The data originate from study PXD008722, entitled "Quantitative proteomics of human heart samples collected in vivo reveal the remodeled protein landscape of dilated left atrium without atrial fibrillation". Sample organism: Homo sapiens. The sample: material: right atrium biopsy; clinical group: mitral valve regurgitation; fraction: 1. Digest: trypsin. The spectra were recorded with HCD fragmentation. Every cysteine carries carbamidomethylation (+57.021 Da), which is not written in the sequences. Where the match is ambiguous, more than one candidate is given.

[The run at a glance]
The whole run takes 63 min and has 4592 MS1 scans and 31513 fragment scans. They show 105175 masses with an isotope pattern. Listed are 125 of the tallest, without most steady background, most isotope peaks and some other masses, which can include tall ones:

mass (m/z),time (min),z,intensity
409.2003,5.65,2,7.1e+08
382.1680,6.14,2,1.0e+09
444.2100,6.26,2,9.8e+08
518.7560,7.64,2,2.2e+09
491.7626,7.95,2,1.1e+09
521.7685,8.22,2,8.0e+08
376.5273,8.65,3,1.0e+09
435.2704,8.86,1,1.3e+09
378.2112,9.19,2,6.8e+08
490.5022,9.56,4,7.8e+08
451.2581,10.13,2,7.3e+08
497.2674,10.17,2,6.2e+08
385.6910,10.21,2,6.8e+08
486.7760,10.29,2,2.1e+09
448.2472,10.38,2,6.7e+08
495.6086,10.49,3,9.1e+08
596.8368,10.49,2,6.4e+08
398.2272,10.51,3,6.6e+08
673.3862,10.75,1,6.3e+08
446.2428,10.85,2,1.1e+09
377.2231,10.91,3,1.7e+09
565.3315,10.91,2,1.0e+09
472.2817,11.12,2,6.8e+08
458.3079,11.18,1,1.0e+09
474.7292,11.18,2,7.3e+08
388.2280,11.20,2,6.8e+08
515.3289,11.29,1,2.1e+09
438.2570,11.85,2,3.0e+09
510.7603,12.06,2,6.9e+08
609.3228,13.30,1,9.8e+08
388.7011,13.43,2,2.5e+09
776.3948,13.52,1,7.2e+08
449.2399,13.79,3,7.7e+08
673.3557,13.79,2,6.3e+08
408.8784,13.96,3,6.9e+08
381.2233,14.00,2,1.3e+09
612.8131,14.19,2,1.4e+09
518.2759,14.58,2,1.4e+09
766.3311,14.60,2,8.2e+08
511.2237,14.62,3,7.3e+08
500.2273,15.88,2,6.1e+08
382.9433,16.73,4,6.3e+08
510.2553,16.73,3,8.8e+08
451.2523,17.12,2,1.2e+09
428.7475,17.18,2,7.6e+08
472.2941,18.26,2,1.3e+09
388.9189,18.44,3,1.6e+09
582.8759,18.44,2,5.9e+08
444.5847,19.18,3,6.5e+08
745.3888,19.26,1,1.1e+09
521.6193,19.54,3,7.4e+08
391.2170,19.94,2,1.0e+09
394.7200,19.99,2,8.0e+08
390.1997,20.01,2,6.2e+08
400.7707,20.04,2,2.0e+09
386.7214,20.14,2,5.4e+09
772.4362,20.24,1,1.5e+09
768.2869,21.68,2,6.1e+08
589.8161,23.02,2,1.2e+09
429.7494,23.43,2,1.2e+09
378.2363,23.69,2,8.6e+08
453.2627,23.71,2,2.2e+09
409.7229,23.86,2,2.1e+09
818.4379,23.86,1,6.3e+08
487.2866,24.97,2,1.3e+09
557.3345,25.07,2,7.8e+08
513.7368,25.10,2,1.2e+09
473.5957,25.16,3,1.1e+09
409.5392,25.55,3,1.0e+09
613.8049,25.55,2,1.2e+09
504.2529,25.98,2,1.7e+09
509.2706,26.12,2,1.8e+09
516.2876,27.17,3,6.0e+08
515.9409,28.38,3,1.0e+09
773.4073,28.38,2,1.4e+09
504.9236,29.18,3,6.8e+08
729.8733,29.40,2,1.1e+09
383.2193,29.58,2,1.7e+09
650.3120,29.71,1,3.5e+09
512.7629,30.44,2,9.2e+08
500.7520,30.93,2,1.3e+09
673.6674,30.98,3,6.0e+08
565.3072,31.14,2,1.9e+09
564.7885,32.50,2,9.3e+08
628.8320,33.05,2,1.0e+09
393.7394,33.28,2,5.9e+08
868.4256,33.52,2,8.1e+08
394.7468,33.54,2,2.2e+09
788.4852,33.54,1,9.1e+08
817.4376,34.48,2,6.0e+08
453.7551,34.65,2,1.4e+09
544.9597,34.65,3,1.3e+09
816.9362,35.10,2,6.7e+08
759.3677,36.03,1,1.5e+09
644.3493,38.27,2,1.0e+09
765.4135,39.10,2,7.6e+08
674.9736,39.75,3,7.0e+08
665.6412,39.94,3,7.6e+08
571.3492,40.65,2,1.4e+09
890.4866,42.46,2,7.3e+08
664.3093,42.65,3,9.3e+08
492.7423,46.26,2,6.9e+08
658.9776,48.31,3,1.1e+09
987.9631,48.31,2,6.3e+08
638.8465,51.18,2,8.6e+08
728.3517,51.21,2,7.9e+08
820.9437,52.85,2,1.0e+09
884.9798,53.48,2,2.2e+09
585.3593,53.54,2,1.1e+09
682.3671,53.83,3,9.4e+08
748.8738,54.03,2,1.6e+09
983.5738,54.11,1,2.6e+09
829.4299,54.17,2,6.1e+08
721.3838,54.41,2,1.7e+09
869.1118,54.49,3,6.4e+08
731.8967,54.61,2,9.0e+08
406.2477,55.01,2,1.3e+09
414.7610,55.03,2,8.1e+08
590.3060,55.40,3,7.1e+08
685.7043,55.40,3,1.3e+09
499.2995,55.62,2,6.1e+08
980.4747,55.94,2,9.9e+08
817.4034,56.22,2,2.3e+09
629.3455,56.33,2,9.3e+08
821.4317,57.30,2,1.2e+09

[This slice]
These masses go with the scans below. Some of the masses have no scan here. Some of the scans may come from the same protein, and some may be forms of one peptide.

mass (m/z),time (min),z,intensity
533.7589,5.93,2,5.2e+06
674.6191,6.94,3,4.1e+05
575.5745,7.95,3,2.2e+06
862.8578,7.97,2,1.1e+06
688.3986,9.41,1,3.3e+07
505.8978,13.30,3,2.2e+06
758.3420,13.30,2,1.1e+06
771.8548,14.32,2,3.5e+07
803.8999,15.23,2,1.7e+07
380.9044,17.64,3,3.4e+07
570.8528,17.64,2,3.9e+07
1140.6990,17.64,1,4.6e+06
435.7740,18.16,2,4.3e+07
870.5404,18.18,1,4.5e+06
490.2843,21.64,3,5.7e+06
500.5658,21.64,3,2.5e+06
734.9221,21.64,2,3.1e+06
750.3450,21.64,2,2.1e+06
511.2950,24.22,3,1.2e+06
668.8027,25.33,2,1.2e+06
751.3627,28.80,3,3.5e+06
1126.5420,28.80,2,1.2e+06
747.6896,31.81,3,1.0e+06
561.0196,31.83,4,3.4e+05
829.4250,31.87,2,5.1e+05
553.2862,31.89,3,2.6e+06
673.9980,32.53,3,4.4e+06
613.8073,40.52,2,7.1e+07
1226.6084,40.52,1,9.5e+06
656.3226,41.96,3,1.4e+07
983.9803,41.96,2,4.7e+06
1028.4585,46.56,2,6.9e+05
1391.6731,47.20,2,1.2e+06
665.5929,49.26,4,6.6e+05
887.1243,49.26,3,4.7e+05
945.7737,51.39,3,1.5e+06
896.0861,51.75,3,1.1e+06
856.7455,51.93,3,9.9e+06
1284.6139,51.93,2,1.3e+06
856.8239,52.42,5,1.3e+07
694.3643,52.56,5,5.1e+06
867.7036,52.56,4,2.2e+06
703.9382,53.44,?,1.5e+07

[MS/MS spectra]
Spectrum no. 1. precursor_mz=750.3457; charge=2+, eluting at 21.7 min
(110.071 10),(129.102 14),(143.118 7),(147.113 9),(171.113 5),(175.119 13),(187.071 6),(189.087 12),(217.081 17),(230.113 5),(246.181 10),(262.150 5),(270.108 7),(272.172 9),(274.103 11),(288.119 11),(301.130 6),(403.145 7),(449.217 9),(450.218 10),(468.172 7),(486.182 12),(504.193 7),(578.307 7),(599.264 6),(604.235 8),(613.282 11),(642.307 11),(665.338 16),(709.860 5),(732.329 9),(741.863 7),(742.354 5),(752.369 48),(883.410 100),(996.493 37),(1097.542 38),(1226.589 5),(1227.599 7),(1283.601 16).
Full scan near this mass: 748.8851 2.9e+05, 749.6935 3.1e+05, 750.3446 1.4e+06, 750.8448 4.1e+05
Peptide matches: {"SEGETIMSSSMGKR": "99%"}
Marked peaks:
  175.119 y1
  578.307 y5
  665.338 y6
  752.369 y7
  883.410 y8
  996.493 y9
  1097.542 y10
  1226.589 y11
  1283.601 y12
  642.307 y12^2
  217.081 b2
  274.103 b3
  403.145 b4
  504.193 b5
  486.182 b5-H2O
  599.264 b6-H2O
  189.087 a2
  187.071 internal-EG
  270.108 internal-GET-H2O
  288.119 internal-GET
  1227.599 y11+i

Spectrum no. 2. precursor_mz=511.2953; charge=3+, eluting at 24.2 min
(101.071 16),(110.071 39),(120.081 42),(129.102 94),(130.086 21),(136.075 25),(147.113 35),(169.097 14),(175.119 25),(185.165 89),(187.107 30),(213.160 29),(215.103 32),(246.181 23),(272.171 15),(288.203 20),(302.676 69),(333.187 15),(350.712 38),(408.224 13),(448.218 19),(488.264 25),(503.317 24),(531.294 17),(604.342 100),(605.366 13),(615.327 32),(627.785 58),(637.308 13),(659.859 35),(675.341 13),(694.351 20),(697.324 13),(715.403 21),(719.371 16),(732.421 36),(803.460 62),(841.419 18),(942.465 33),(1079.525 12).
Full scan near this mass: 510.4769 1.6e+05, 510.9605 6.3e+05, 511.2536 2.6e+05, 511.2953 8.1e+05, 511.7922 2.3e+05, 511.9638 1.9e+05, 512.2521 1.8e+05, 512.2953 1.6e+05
Peptide matches: no peptide assigned

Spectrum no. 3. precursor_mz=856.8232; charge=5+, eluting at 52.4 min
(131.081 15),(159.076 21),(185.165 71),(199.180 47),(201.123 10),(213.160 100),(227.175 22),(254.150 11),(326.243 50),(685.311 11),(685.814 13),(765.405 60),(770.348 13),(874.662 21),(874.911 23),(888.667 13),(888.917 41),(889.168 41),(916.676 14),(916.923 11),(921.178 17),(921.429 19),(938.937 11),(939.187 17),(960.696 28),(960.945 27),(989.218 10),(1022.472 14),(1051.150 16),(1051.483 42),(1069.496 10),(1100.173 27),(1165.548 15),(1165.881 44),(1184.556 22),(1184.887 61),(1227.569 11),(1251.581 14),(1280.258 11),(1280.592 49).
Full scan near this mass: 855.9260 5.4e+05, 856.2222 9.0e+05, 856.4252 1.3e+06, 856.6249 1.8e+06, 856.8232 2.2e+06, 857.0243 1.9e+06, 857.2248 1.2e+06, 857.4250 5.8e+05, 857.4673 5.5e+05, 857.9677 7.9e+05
Peptide matches: {"VIIISAEGPVFSSGHDLKELTEEQGRDYHAEVFQTCSK as its M+3 isotope": "90%"}
Marked peaks:
  770.348 y6
  1069.496 y9
  685.311 y11^2
  1051.150 y27^3
  1100.173 y28^3
  1165.548 y30^3
  1184.556 y31^3
  1227.569 y32^3
  1280.258 y34^3
  213.160 b2
  326.243 b3
  1051.483 y9-H2O
  185.165 a2
  254.150 internal-GPV
  685.814 y11^2+i
  1165.881 y30^3+i
  1184.887 y31^3+i
  1280.592 y34^3+i

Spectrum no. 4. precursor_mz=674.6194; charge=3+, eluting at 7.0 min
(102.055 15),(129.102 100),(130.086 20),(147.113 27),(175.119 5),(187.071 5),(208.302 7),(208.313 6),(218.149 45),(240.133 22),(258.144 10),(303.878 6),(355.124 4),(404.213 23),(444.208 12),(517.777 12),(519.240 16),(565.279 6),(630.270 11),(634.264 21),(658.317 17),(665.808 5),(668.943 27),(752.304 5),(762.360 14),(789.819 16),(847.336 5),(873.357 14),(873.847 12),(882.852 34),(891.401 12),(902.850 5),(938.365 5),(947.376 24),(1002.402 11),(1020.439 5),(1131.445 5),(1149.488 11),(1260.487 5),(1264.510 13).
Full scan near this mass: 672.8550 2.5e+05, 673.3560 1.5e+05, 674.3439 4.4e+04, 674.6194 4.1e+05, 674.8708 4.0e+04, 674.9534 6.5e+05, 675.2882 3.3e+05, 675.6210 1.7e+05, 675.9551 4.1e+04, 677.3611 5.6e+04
Peptide matches: {"KEADGEQDEEEKDDGEAK": "99%"}
Marked peaks:
  147.113 y1
  218.149 y2
  404.213 y4
  519.240 y5
  634.264 y6
  762.360 y7
  891.401 y8
  1020.439 y9
  1149.488 y10
  1264.510 y11
  789.819 y14^2
  847.336 y15^2
  882.852 y16^2
  947.376 y17^2
  258.144 b2
  444.208 b4
  630.270 b6
  873.357 b8
  1002.402 b9
  1131.445 b10
  1260.487 b11
  752.304 b13^2
  902.850 b16^2
  938.365 b17^2
  129.102 y1-H2O
  130.086 y1-NH3
  873.847 y16-H2O^2
  240.133 b2-H2O
  668.943 precursor-NH3^3
  187.071 internal-AD
  102.055 immonium E

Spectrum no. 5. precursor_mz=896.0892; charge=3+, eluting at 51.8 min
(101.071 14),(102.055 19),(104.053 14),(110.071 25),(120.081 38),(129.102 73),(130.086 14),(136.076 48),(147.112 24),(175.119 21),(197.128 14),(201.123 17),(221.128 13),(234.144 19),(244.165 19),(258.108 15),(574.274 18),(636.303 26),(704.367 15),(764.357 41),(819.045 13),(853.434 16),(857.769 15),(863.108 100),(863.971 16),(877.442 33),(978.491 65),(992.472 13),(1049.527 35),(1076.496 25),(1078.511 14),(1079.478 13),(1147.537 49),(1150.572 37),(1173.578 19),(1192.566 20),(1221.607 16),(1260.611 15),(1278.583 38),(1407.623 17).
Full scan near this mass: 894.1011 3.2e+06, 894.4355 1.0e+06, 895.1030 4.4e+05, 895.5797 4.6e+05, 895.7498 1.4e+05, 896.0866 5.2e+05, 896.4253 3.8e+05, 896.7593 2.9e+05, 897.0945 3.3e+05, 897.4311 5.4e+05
Peptide matches: {"FTEGLRNEEAMEGATATLQCELSK as its M+1 isotope": "99%"}
Marked peaks:
  147.112 y1
  234.144 y2
  636.303 y5
  764.357 y6
  877.442 y7
  978.491 y8
  1049.527 y9
  1150.572 y10
  1221.607 y11
  704.367 b6
  1076.496 b9
  1147.537 b10
  574.274 b10^2
  1278.583 b11
  1407.623 b12
  129.102 y1-H2O
  130.086 y1-NH3
  1260.611 y12-H2O
  221.128 a2
  201.123 internal-LS
  258.108 internal-EGA
  101.071 immonium Q
  102.055 immonium E
  104.053 immonium M
  120.081 immonium F

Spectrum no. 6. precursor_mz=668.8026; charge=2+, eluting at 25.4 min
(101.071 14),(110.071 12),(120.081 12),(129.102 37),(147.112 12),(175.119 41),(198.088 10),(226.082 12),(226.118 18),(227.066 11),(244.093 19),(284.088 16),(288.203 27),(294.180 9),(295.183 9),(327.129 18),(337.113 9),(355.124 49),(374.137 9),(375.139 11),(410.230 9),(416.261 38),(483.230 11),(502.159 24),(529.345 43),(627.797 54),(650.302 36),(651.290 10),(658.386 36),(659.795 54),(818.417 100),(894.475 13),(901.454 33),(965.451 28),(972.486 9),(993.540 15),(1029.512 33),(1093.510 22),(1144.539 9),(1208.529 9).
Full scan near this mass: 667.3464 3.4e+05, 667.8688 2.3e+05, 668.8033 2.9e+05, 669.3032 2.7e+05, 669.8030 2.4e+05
Peptide matches: {"QDGAM[Oxidation]CELQIR": "99%"}
Marked peaks:
  175.119 y1
  288.203 y2
  416.261 y3
  529.345 y4
  658.386 y5
  818.417 y6
  965.451 y7
  483.230 y7^2
  1093.510 y9
  1208.529 y10
  244.093 b2
  901.454 y7-CH4SO
  972.486 y8-CH4SO
  1029.512 y9-CH4SO
  1144.539 y10-CH4SO
  226.082 b2-H2O
  227.066 b2-NH3
  284.088 b3-NH3
  355.124 b4-NH3
  502.159 b5-NH3
  101.071 a1
  659.795 precursor-H2O^2

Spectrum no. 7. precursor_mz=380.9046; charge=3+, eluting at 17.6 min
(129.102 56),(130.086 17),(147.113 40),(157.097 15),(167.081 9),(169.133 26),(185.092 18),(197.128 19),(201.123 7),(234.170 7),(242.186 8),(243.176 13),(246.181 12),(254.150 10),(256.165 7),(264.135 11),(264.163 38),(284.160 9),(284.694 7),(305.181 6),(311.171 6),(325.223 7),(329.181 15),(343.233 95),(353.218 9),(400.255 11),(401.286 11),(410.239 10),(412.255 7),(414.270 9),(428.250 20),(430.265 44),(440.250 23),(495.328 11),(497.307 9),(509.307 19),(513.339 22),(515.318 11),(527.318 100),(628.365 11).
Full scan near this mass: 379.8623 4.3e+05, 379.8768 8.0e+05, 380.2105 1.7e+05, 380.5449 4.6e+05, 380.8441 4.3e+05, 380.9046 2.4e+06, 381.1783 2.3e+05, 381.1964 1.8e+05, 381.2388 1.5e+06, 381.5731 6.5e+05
Peptide matches: {"LKATVTPSPVK": "99%"}
Marked peaks:
  147.113 y1
  246.181 y2
  343.233 y3
  430.265 y4
  527.318 y5
  264.163 y5^2
  628.365 y6
  242.186 b2
  414.270 b4
  513.339 b5
  129.102 y1-H2O
  130.086 y1-NH3
  325.223 y3-H2O
  412.255 y4-H2O
  509.307 y5-H2O
  495.328 b5-H2O
  157.097 internal-PS-CO
  167.081 internal-PS-H2O
  169.133 internal-PV-CO
  185.092 internal-PS
  197.128 internal-PV
  201.123 internal-TV
  284.160 internal-SPV
  400.255 internal-KATV

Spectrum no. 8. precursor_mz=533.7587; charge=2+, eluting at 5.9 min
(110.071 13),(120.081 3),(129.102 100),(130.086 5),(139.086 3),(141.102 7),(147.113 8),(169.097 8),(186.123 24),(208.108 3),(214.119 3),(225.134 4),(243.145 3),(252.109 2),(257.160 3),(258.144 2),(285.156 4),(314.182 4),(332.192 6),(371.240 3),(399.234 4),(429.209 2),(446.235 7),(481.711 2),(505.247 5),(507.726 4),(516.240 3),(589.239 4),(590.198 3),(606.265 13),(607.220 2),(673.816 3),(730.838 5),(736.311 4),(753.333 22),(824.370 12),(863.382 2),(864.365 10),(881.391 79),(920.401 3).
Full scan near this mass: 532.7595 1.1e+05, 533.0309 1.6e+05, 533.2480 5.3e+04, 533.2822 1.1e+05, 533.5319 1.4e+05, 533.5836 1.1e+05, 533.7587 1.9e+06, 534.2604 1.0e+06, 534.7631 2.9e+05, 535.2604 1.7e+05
Peptide matches: {"GKGAFCNGQK": "99%"}
Marked peaks:
  147.113 y1
  332.192 y3
  446.235 y4
  606.265 y5
  753.333 y6
  824.370 y7
  881.391 y8
  505.247 y9^2
  186.123 b2
  243.145 b3
  314.182 b4
  920.401 b9
  129.102 y1-H2O
  130.086 y1-NH3
  257.160 y2-H2O
  258.144 y2-NH3
  429.209 y4-NH3
  589.239 y5-NH3
  736.311 y6-NH3
  864.365 y8-NH3
  169.097 b2-NH3
  225.134 b3-H2O
  120.081 immonium F

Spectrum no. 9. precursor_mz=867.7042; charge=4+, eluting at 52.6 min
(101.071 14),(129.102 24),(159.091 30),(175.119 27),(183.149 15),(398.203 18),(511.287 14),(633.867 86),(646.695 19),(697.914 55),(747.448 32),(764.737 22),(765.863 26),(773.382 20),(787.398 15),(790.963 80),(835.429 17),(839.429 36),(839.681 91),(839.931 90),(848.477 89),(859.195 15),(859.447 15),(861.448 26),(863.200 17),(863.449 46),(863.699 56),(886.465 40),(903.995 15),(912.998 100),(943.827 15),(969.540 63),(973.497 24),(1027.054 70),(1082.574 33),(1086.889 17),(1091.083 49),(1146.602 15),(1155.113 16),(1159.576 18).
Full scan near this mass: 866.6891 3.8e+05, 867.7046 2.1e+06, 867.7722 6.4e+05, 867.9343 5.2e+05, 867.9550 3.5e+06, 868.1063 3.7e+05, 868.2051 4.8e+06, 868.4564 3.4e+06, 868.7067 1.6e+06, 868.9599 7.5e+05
Peptide matches: {"LPGDKEFVSWQQDLEDSVKPTQQARPTVIR": "99%"}
Marked peaks:
  175.119 y1
  633.867 y11^2
  697.914 y12^2
  747.448 y13^2
  790.963 y14^2
  848.477 y15^2
  912.998 y16^2
  969.540 y17^2
  646.695 y17^3
  1027.054 y18^2
  1091.083 y19^2
  1155.113 y20^2
  861.448 y22^3
  839.429 y29^4
  511.287 b5
  787.398 b7
  886.465 b8
  973.497 b9
  1159.576 b10
  765.863 b13^2
  903.995 y16-H2O^2
  1082.574 y19-NH3^2
  1146.602 y20-NH3^2
  183.149 a2
  863.200 precursor-H2O^4
  863.449 precursor-NH3^4
  398.203 internal-PGDK
  101.071 immonium Q
  159.091 immonium W
  839.681 y29^4+i
  839.931 y29^4+2i
  863.699 precursor-NH3^4+i

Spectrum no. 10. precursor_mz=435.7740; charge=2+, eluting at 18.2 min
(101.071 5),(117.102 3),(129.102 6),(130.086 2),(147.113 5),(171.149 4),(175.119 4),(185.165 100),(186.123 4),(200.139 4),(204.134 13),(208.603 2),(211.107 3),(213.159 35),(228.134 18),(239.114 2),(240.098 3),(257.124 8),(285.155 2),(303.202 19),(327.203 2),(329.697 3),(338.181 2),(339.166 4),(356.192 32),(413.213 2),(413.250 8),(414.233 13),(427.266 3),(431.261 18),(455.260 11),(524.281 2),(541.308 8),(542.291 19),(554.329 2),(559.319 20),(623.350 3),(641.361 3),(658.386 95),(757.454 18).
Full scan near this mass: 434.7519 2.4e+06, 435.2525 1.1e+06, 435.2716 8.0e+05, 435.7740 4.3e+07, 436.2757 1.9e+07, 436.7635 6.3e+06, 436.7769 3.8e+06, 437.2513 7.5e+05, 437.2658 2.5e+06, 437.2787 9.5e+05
Peptide matches: {"LVVQQVGK": "99%"}
Marked peaks:
  147.113 y1
  204.134 y2
  303.202 y3
  431.261 y4
  559.319 y5
  658.386 y6
  329.697 y6^2
  757.454 y7
  213.159 b2
  129.102 y1-H2O
  130.086 y1-NH3
  186.123 y2-H2O
  413.250 y4-H2O
  414.233 y4-NH3
  542.291 y5-NH3
  641.361 y6-NH3
  185.165 a2
  200.139 internal-VQ-CO
  228.134 internal-VQ
  257.124 internal-QQ
  285.155 internal-QVG
  327.203 internal-VVQ
  356.192 internal-VQQ
  413.213 internal-QQVG
  455.260 internal-VVQQ
  101.071 immonium Q

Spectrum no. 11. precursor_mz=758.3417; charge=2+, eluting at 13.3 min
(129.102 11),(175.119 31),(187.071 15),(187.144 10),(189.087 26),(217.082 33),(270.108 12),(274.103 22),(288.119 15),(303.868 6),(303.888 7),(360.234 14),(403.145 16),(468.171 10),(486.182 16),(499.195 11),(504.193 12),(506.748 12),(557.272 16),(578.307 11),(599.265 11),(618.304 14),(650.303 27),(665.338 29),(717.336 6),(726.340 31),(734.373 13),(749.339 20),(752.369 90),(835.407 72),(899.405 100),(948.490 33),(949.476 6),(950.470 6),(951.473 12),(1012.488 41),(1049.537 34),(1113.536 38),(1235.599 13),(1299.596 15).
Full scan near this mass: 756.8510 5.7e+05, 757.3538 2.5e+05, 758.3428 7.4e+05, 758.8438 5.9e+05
Compared with scan 1, this peptide measures about 15.99 Da heavier. Shared peaks include scan 1's b2, b3, b4, b5, y1, y5, y6 and y7. Moved by the same mass, divided by the ion's charge: that scan's y8 to 899.405, y9 to 1012.488, y10 to 1113.536, y12 to 1299.596, y12^2 to 650.303.
Peptide matches: {"SEGETIM[Oxidation]SSSMGKR": "99%"}
Marked peaks:
  175.119 y1
  360.234 y3
  578.307 y5
  665.338 y6
  752.369 y7
  899.405 y8
  1012.488 y9
  506.748 y9^2
  1113.536 y10
  557.272 y10^2
  1299.596 y12
  650.303 y12^2
  217.082 b2
  274.103 b3
  403.145 b4
  504.193 b5
  835.407 y8-CH4SO
  948.490 y9-CH4SO
  1049.537 y10-CH4SO
  1235.599 y12-CH4SO
  618.304 y12-CH4SO^2
  486.182 b5-H2O
  599.265 b6-H2O
  189.087 a2
  726.340 precursor-CH4SO^2
  749.339 precursor-H2O^2
  187.071 internal-EG
  270.108 internal-GET-H2O
  288.119 internal-GET

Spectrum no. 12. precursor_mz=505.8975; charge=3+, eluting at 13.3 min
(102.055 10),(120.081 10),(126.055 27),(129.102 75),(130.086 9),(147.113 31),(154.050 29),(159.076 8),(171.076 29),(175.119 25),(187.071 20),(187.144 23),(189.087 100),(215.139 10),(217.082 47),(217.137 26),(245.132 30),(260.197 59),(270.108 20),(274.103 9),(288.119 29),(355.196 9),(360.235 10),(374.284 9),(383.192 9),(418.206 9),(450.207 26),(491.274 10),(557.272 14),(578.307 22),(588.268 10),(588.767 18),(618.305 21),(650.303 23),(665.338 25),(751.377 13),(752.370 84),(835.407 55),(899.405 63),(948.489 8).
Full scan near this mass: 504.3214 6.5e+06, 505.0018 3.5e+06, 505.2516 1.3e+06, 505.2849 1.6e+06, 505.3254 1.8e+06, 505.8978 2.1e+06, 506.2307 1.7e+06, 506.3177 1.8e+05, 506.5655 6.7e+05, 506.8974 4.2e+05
Same neutral mass as scan 11, in a different charge state and at about the same time. The peaks in common include scan 11's y1, y3, y5, y6, y7, y8, y10^2 and y12^2.
Peptide matches: {"SEGETIM[Oxidation]SSSMGKR": "99%"}
Marked peaks:
  175.119 y1
  360.235 y3
  491.274 y4
  578.307 y5
  665.338 y6
  752.370 y7
  899.405 y8
  450.207 y8^2
  557.272 y10^2
  650.303 y12^2
  217.082 b2
  274.103 b3
  835.407 y8-CH4SO
  418.206 y8-CH4SO^2
  948.489 y9-CH4SO
  618.305 y12-CH4SO^2
  189.087 a2
  159.076 internal-EG-CO
  187.071 internal-EG
  187.144 internal-TI-CO
  215.139 internal-TI
  270.108 internal-GET-H2O
  288.119 internal-GET
  102.055 immonium E

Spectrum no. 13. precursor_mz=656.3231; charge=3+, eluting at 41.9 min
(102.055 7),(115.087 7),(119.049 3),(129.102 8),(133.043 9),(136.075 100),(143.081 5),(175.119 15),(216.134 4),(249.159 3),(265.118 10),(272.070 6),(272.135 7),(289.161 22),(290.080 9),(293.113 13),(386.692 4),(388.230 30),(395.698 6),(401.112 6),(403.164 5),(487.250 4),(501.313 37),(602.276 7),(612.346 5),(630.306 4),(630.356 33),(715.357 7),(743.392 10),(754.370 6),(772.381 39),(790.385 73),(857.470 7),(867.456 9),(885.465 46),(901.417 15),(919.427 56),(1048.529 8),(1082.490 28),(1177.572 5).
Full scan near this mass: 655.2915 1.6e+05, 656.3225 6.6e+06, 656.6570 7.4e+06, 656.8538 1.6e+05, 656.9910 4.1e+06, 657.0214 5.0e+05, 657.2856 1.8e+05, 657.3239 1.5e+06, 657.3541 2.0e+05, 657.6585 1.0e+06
Peptide matches: {"AASKEDLGLYECELVNR": "99%"}
Marked peaks:
  175.119 y1
  289.161 y2
  388.230 y3
  501.313 y4
  630.356 y5
  790.385 y6
  395.698 y6^2
  919.427 y7
  1082.490 y8
  143.081 b2
  487.250 b5
  602.276 b6
  715.357 b7
  772.381 b8
  386.692 b8^2
  885.465 b9
  1048.529 b10
  1177.572 b11
  272.135 y2-NH3
  612.346 y5-H2O
  901.417 y7-H2O
  754.370 b8-H2O
  867.456 b9-H2O
  115.087 a2
  857.470 a9
  216.134 internal-SK
  265.118 internal-YE-CO
  272.070 internal-EC-H2O
  290.080 internal-EC
  293.113 internal-YE
  403.164 internal-CEL
  102.055 immonium E
  133.043 immonium C(cam)
  136.075 immonium Y

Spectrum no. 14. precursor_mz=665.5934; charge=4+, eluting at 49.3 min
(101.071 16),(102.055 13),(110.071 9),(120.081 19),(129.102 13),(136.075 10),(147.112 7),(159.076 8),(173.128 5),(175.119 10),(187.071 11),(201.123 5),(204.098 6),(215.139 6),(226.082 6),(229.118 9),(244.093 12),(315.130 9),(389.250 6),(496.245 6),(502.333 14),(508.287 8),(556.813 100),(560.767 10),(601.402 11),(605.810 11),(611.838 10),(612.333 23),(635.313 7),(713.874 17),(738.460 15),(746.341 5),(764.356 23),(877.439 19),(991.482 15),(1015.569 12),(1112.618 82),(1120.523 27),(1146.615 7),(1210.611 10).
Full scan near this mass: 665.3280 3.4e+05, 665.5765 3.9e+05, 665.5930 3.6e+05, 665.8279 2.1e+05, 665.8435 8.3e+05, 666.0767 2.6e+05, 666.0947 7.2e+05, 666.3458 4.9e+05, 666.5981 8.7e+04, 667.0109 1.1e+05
Peptide matches: {"TPLHAN[Deamidated]ELNEIDAQPGGYHVLTLR": "95%"}
Marked peaks:
  175.119 y1
  389.250 y3
  502.333 y4
  601.402 y5
  738.460 y6
  1015.569 y9
  508.287 y9^2
  1112.618 y10
  556.813 y10^2
  713.874 y13^2
  635.313 b6
  764.356 b7
  877.439 b8
  991.482 b9
  496.245 b9^2
  1120.523 b10
  560.767 b10^2
  611.838 y11-H2O^2
  612.333 y11-NH3^2
  746.341 b7-H2O
  159.076 internal-AN[Deamidated]-CO
  187.071 internal-AN[Deamidated]
  201.123 internal-ID-CO
  215.139 internal-LT
  226.082 internal-NE-H2O
  229.118 internal-ID
  244.093 internal-NE
  315.130 internal-DAQ
  101.071 immonium Q
  102.055 immonium E
  110.071 immonium H
  136.075 immonium Y

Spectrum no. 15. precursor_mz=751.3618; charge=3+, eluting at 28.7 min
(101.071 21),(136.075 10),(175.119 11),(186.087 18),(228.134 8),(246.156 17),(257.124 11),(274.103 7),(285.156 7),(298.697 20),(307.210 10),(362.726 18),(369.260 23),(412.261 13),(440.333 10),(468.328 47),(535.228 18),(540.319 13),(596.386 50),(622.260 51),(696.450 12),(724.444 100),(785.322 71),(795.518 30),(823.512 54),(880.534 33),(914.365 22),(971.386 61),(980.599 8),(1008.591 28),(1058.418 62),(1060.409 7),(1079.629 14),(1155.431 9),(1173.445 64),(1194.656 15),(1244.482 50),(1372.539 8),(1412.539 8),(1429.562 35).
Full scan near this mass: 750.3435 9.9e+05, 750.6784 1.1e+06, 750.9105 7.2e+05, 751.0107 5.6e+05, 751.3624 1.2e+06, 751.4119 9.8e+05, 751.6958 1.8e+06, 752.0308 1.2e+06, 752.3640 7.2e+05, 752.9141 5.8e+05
Peptide matches: {"RLVVQQVGQADSGEYSCEAR": "99%"}
Marked peaks:
  175.119 y1
  246.156 y2
  535.228 y4
  622.260 y5
  785.322 y6
  914.365 y7
  971.386 y8
  1058.418 y9
  1173.445 y10
  1244.482 y11
  1372.539 y12
  1429.562 y13
  369.260 b3
  468.328 b4
  596.386 b5
  298.697 b5^2
  724.444 b6
  362.726 b6^2
  823.512 b7
  412.261 b7^2
  880.534 b8
  1008.591 b9
  1079.629 b10
  540.319 b10^2
  1194.656 b11
  1155.431 y10-H2O
  1412.539 y13-NH3
  440.333 a4
  696.450 a6
  795.518 a7
  980.599 a9
  186.087 internal-GQ
  228.134 internal-VQ
  257.124 internal-QQ
  274.103 internal-ADS
  285.156 internal-QVG
  101.071 immonium Q
  136.075 immonium Y

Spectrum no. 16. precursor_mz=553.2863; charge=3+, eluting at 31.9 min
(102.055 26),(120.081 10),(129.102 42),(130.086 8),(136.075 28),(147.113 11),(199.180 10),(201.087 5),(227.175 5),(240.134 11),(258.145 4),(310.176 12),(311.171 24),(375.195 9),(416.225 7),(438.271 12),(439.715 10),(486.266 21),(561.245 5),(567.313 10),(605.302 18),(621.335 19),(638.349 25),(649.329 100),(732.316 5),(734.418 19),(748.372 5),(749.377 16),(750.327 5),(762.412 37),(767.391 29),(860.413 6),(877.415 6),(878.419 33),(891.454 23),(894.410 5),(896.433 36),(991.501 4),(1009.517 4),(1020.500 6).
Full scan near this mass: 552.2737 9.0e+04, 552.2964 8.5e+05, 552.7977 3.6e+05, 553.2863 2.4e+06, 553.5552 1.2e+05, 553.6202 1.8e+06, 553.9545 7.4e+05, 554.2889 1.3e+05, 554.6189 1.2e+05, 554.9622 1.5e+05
Peptide matches: {"LRDTYIEEAEKYK": "99%"}
Marked peaks:
  147.113 y1
  310.176 y2
  438.271 y3
  567.313 y4
  638.349 y5
  767.391 y6
  896.433 y7
  1009.517 y8
  486.266 b4
  649.329 b5
  762.412 b6
  891.454 b7
  1020.500 b8
  129.102 y1-H2O
  130.086 y1-NH3
  749.377 y6-H2O
  375.195 y6-H2O^2
  878.419 y7-H2O
  439.715 y7-H2O^2
  991.501 y8-H2O
  621.335 a5
  734.418 a6
  201.087 internal-EA
  240.134 internal-EK-H2O
  258.145 internal-EK
  102.055 immonium E
  136.075 immonium Y

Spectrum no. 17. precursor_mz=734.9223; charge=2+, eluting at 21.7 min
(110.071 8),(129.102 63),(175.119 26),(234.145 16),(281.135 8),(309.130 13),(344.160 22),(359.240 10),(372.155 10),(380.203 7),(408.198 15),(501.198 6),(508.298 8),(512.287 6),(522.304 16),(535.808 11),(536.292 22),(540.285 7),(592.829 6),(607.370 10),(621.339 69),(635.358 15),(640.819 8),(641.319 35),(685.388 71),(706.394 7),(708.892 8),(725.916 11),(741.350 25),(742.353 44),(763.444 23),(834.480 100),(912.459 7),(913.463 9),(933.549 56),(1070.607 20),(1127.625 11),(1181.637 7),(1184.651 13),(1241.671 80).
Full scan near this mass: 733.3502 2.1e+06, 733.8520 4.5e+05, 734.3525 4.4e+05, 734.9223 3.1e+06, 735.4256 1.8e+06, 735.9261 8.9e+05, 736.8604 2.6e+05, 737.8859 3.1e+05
Peptide matches: {"VKGGGHVAQIYAIR": "99%"}
Marked peaks:
  175.119 y1
  359.240 y3
  522.304 y4
  763.444 y6
  834.480 y7
  933.549 y8
  1070.607 y9
  535.808 y9^2
  1127.625 y10
  1184.651 y11
  592.829 y11^2
  1241.671 y12
  621.339 y12^2
  685.388 y13^2
  536.292 b6
  635.358 b7
  706.394 b8
  1181.637 b12
  508.298 a6
  607.370 a7
  725.916 precursor-H2O^2
  309.130 internal-GGGH
  110.071 immonium H

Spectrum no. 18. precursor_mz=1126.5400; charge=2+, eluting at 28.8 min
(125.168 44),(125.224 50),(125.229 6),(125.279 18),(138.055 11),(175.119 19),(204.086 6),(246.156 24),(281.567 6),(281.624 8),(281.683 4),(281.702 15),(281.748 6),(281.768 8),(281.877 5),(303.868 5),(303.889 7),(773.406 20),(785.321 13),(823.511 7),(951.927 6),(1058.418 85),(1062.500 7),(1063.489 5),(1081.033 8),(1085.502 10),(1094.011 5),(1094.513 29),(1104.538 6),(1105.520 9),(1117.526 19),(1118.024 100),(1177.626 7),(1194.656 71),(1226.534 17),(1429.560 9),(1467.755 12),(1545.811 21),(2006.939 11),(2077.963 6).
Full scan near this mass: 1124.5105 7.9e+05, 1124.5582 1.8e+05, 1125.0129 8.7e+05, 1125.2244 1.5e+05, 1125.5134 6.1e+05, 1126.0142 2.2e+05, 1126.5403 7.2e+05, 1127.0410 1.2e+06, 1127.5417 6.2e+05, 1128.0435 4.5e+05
Same neutral mass as scan 15, in a different charge state and at about the same time. Shared peaks include that scan's b7, b11, y1, y2, y6, y9 and y13.
Peptide matches: {"RLVVQQVGQADSGEYSCEAR": "90%"}
Marked peaks:
  175.119 y1
  246.156 y2
  785.321 y6
  1058.418 y9
  1429.560 y13
  823.511 b7
  1194.656 b11
  1467.755 b14
  2006.939 b18
  2077.963 b19
  1177.626 b11-NH3
  1117.526 precursor-H2O^2
  1118.024 precursor-NH3^2

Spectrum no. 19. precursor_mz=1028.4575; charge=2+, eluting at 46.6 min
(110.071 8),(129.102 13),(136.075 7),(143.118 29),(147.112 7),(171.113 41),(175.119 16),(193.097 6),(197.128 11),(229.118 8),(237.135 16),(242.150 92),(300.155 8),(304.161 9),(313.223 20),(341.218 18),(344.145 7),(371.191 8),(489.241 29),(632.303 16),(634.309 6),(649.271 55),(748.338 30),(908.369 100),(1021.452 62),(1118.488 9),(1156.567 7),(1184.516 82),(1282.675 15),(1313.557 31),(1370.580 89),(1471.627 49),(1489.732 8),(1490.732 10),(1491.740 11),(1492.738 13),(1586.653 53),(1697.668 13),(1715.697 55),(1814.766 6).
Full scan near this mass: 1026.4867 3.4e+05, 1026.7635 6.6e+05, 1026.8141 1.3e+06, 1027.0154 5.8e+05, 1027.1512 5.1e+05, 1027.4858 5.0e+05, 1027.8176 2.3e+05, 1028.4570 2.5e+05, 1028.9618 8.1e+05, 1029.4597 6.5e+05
Peptide matches: {"GLAVEDTGEYLCVCGQER": "99%"}
Marked peaks:
  175.119 y1
  304.161 y2
  489.241 y4
  649.271 y5
  748.338 y6
  908.369 y7
  1021.452 y8
  1184.516 y9
  1313.557 y10
  1370.580 y11
  1471.627 y12
  1586.653 y13
  1715.697 y14
  1814.766 y15
  171.113 b2
  242.150 b3
  341.218 b4
  143.118 a2
  313.223 a4
  229.118 internal-VE
  300.155 internal-AVE
  344.145 internal-VED
  136.075 immonium Y

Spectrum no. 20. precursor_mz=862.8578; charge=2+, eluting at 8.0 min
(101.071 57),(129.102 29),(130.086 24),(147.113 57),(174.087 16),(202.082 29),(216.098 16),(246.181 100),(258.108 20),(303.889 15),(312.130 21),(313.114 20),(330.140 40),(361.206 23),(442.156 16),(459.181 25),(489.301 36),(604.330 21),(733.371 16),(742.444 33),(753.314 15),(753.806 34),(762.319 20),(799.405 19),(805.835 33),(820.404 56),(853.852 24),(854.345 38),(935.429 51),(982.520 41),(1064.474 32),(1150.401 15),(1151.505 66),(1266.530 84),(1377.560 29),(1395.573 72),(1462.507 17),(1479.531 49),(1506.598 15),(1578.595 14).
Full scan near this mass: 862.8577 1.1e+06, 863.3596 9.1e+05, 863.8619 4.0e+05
Peptide matches: {"NSQEDSEDSEDKDVK": "99%"}
Marked peaks:
  147.113 y1
  246.181 y2
  361.206 y3
  489.301 y4
  604.330 y5
  733.371 y6
  820.404 y7
  935.429 y8
  1064.474 y9
  1151.505 y10
  1266.530 y11
  1395.573 y12
  762.319 y13^2
  805.835 y14^2
  202.082 b2
  330.140 b3
  459.181 b4
  1479.531 b13
  1578.595 b14
  129.102 y1-H2O
  130.086 y1-NH3
  1377.560 y12-H2O
  1506.598 y13-NH3
  753.314 y13-H2O^2
  753.806 y13-NH3^2
  312.130 b3-H2O
  313.114 b3-NH3
  442.156 b4-NH3
  1462.507 b13-NH3
  174.087 a2
  853.852 precursor-H2O^2
  854.345 precursor-NH3^2
  216.098 internal-SQ
  258.108 internal-QE
  101.071 immonium Q

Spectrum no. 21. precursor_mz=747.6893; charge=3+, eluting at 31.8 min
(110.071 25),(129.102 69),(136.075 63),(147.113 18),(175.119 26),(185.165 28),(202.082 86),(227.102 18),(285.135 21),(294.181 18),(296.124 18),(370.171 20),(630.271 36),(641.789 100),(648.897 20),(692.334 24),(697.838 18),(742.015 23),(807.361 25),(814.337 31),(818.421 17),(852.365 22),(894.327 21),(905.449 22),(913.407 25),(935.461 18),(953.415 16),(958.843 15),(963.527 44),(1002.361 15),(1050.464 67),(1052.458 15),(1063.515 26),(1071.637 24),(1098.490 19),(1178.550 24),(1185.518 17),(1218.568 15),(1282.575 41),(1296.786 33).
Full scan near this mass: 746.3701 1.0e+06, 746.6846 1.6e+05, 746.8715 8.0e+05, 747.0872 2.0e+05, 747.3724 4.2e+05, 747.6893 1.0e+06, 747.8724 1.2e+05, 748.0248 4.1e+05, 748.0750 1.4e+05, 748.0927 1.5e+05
Peptide matches: {"DGDRYSLKQDGTSCELQIR": "90%"}
Marked peaks:
  175.119 y1
  818.421 y6
  905.449 y7
  807.361 b7
  935.461 b8
  1063.515 b9
  1178.550 b10
  913.407 b16^2
  742.015 precursor-NH3^3
  136.075 immonium Y

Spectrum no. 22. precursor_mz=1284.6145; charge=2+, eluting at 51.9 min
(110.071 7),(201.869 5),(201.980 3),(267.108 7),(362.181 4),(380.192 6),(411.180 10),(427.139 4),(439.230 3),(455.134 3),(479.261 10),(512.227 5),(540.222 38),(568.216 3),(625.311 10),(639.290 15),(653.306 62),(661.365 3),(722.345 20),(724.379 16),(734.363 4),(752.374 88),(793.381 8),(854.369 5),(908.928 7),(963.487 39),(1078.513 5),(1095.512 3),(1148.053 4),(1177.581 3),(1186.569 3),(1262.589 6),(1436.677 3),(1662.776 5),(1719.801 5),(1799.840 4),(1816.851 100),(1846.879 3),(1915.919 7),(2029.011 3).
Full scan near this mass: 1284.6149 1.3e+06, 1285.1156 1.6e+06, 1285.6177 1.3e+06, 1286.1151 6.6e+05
Peptide matches: {"LCHELVPGPECVVDGLAPGETYR": "99%"}
Marked peaks:
  439.230 y3
  722.345 y6
  793.381 y7
  963.487 y9
  1078.513 y10
  1177.581 y11
  1436.677 y13
  1719.801 y16
  1816.851 y17
  908.928 y17^2
  1915.919 y18
  2029.011 y19
  1148.053 y21^2
  411.180 b3
  540.222 b4
  653.306 b5
  752.374 b6
  1846.879 b17
  734.363 b6-H2O
  512.227 a4
  625.311 a5
  724.379 a6
  267.108 internal-HE
  362.181 internal-HEL-H2O
  380.192 internal-HEL
  427.139 internal-CHE
  479.261 internal-HELV
  110.071 immonium H

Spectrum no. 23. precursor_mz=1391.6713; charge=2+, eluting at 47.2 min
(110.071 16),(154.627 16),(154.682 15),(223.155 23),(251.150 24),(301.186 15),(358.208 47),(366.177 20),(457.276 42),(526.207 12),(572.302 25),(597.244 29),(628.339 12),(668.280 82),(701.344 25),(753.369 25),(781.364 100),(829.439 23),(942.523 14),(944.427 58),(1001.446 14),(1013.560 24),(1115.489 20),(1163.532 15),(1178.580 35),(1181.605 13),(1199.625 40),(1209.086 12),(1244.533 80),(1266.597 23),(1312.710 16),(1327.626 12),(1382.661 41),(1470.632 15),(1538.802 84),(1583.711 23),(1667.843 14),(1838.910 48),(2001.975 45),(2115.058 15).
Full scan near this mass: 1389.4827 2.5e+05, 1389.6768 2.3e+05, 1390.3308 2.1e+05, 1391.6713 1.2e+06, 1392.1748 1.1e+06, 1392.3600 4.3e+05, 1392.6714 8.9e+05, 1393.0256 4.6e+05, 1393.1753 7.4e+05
Peptide matches: {"HIDCAAIYGNEPEIGEALKEDVGPGK": "99%"}
Marked peaks:
  301.186 y3
  358.208 y4
  457.276 y5
  572.302 y6
  701.344 y7
  829.439 y8
  942.523 y9
  1013.560 y10
  1199.625 y12
  1312.710 y13
  1538.802 y15
  1667.843 y16
  1838.910 y18
  2001.975 y19
  2115.058 y20
  1209.086 y23^2
  1266.597 y24^2
  251.150 b2
  366.177 b3
  526.207 b4
  597.244 b5
  668.280 b6
  781.364 b7
  944.427 b8
  1001.446 b9
  1115.489 b10
  1244.533 b11
  1470.632 b13
  1583.711 b14
  1163.532 b21^2
  1181.605 y12-H2O
  223.155 a2
  753.369 a7
  1382.661 precursor-H2O^2
  110.071 immonium H

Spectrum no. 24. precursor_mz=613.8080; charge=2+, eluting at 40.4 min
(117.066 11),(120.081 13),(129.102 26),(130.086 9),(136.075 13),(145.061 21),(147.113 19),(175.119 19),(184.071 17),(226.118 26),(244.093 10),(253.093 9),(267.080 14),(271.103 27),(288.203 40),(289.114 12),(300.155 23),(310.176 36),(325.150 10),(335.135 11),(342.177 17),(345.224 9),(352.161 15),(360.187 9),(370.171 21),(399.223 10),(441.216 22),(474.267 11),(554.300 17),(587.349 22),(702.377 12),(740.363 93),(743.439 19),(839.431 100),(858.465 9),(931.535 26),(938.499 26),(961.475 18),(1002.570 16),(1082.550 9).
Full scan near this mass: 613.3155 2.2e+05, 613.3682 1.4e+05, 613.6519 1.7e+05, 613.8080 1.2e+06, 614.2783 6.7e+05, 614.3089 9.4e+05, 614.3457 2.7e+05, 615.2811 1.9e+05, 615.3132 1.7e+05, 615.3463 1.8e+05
Peptide matches: {"GSGSVVGELMYK": "99%"}
Marked peaks:
  147.113 y1
  310.176 y2
  441.216 y3
  554.300 y4
  740.363 y6
  839.431 y7
  938.499 y8
  1082.550 y10
  145.061 b2
  289.114 b4
  129.102 y1-H2O
  130.086 y1-NH3
  184.071 b3-H2O
  271.103 b4-H2O
  370.171 b5-H2O
  117.066 a2
  300.155 internal-GEL
  399.223 internal-VGEL
  136.075 immonium Y

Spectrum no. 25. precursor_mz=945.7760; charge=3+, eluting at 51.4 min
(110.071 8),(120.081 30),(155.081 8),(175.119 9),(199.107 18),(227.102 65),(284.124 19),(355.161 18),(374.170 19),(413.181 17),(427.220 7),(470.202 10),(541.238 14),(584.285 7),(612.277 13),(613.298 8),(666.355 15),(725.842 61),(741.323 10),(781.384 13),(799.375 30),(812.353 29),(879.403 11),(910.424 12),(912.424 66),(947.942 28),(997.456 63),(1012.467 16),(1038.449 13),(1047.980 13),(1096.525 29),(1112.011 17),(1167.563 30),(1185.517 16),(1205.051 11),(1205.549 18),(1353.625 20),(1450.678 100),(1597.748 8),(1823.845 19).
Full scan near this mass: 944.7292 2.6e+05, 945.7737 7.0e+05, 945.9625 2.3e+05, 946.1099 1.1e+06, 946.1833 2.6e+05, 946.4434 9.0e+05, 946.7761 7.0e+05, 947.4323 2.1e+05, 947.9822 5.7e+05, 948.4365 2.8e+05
Peptide matches: {"LSPEWGAAEAPEFPGEAVSEDEYKAR": "99%"}
Marked peaks:
  175.119 y1
  666.355 y5
  781.384 y6
  910.424 y7
  997.456 y8
  1096.525 y9
  1167.563 y10
  584.285 y10^2
  1353.625 y12
  1450.678 y13
  725.842 y13^2
  1597.748 y14
  799.375 y14^2
  1823.845 y16
  912.424 y16^2
  947.942 y17^2
  1047.980 y19^2
  1112.011 y21^2
  1205.051 y22^2
  427.220 b4
  613.298 b5
  1012.467 b10
  155.081 internal-PG
  199.107 internal-PE-CO
  227.102 internal-PE
  284.124 internal-PGE
  355.161 internal-PGEA
  374.170 internal-PEF
  413.181 internal-PEW
  470.202 internal-PEWG
  541.238 internal-PEWGA
  612.277 internal-PEWGAA
  120.081 immonium F
  1205.549 y22^2+i

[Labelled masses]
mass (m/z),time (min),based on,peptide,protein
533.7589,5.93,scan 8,GKGAFCNGQK,IMPA1
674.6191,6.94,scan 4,KEADGEQDEEEKDDGEAK,CCAR1
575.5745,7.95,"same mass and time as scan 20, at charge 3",NSQEDSEDSEDKDVK,NUCKS1
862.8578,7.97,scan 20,NSQEDSEDSEDKDVK,NUCKS1
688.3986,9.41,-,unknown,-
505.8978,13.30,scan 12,SEGETIM[Oxidation]SSSMGKR,ARCN1
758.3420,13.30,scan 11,SEGETIM[Oxidation]SSSMGKR,ARCN1
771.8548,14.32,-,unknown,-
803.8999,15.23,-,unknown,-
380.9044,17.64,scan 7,LKATVTPSPVK,NUCKS1
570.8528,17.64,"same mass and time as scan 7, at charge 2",LKATVTPSPVK,NUCKS1
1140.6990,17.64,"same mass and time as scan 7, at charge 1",LKATVTPSPVK,NUCKS1
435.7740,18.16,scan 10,LVVQQVGK,OBSCN
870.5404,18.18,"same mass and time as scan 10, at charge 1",LVVQQVGK,OBSCN
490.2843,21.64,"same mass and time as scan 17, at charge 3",VKGGGHVAQIYAIR,RPS16
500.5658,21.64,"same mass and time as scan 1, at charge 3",SEGETIMSSSMGKR,ARCN1
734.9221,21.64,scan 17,VKGGGHVAQIYAIR,RPS16
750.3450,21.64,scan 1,SEGETIMSSSMGKR,ARCN1
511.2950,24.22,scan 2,unknown,-
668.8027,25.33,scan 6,QDGAM[Oxidation]CELQIR,OBSCN
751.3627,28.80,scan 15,RLVVQQVGQADSGEYSCEAR,a variant or close relative of OBSCN
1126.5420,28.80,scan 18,RLVVQQVGQADSGEYSCEAR,a variant or close relative of OBSCN
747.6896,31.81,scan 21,DGDRYSLKQDGTSCELQIR,a variant or close relative of OBSCN
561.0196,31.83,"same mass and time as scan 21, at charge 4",DGDRYSLKQDGTSCELQIR,a variant or close relative of OBSCN
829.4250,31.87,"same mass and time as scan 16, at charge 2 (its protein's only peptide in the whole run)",LRDTYIEEAEKYK,MTUS1 (rests on one peptide)
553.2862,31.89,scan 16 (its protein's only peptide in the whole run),LRDTYIEEAEKYK,MTUS1 (rests on one peptide)
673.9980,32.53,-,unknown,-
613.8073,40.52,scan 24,GSGSVVGELMYK,SLC25A12
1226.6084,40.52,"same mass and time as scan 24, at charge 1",GSGSVVGELMYK,SLC25A12
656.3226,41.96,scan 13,AASKEDLGLYECELVNR,OBSCN
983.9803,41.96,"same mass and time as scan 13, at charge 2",AASKEDLGLYECELVNR,OBSCN
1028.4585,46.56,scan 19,GLAVEDTGEYLCVCGQER,a variant or close relative of OBSCN
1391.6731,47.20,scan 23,HIDCAAIYGNEPEIGEALKEDVGPGK,AKR1A1
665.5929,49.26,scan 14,TPLHAN[Deamidated]ELNEIDAQPGGYHVLTLR,OBSCN
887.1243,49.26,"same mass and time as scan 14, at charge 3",TPLHAN[Deamidated]ELNEIDAQPGGYHVLTLR,OBSCN
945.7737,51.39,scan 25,LSPEWGAAEAPEFPGEAVSEDEYKAR,OBSCN
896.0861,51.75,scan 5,FTEGLRNEEAMEGATATLQCELSK as its M+1 isotope,a variant or close relative of OBSCN
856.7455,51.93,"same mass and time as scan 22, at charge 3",LCHELVPGPECVVDGLAPGETYR,OBSCN
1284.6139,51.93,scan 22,LCHELVPGPECVVDGLAPGETYR,OBSCN
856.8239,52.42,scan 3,VIIISAEGPVFSSGHDLKELTEEQGRDYHAEVFQTCSK as its M+3 isotope,ECHDC3
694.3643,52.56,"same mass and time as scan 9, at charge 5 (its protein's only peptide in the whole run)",LPGDKEFVSWQQDLEDSVKPTQQARPTVIR,PRKAB2 (rests on one peptide)
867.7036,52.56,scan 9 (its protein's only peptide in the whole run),LPGDKEFVSWQQDLEDSVKPTQQARPTVIR,PRKAB2 (rests on one peptide)
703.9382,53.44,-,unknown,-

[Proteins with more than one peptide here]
- Scans 5, 6, 10, 13, 14, 15, 18, 19, 21, 22 and 25: 10 peptides of Obscurin (OBSCN, Q5VST9) or of its close relatives.
- Scans 7 and 20: 2 peptides of Nuclear ubiquitous casein and cyclin-dependent kinase substrate 1 (NUCKS1, Q9H1E3). These scans cover residues 53-67 and 174-184 of its 243 residues.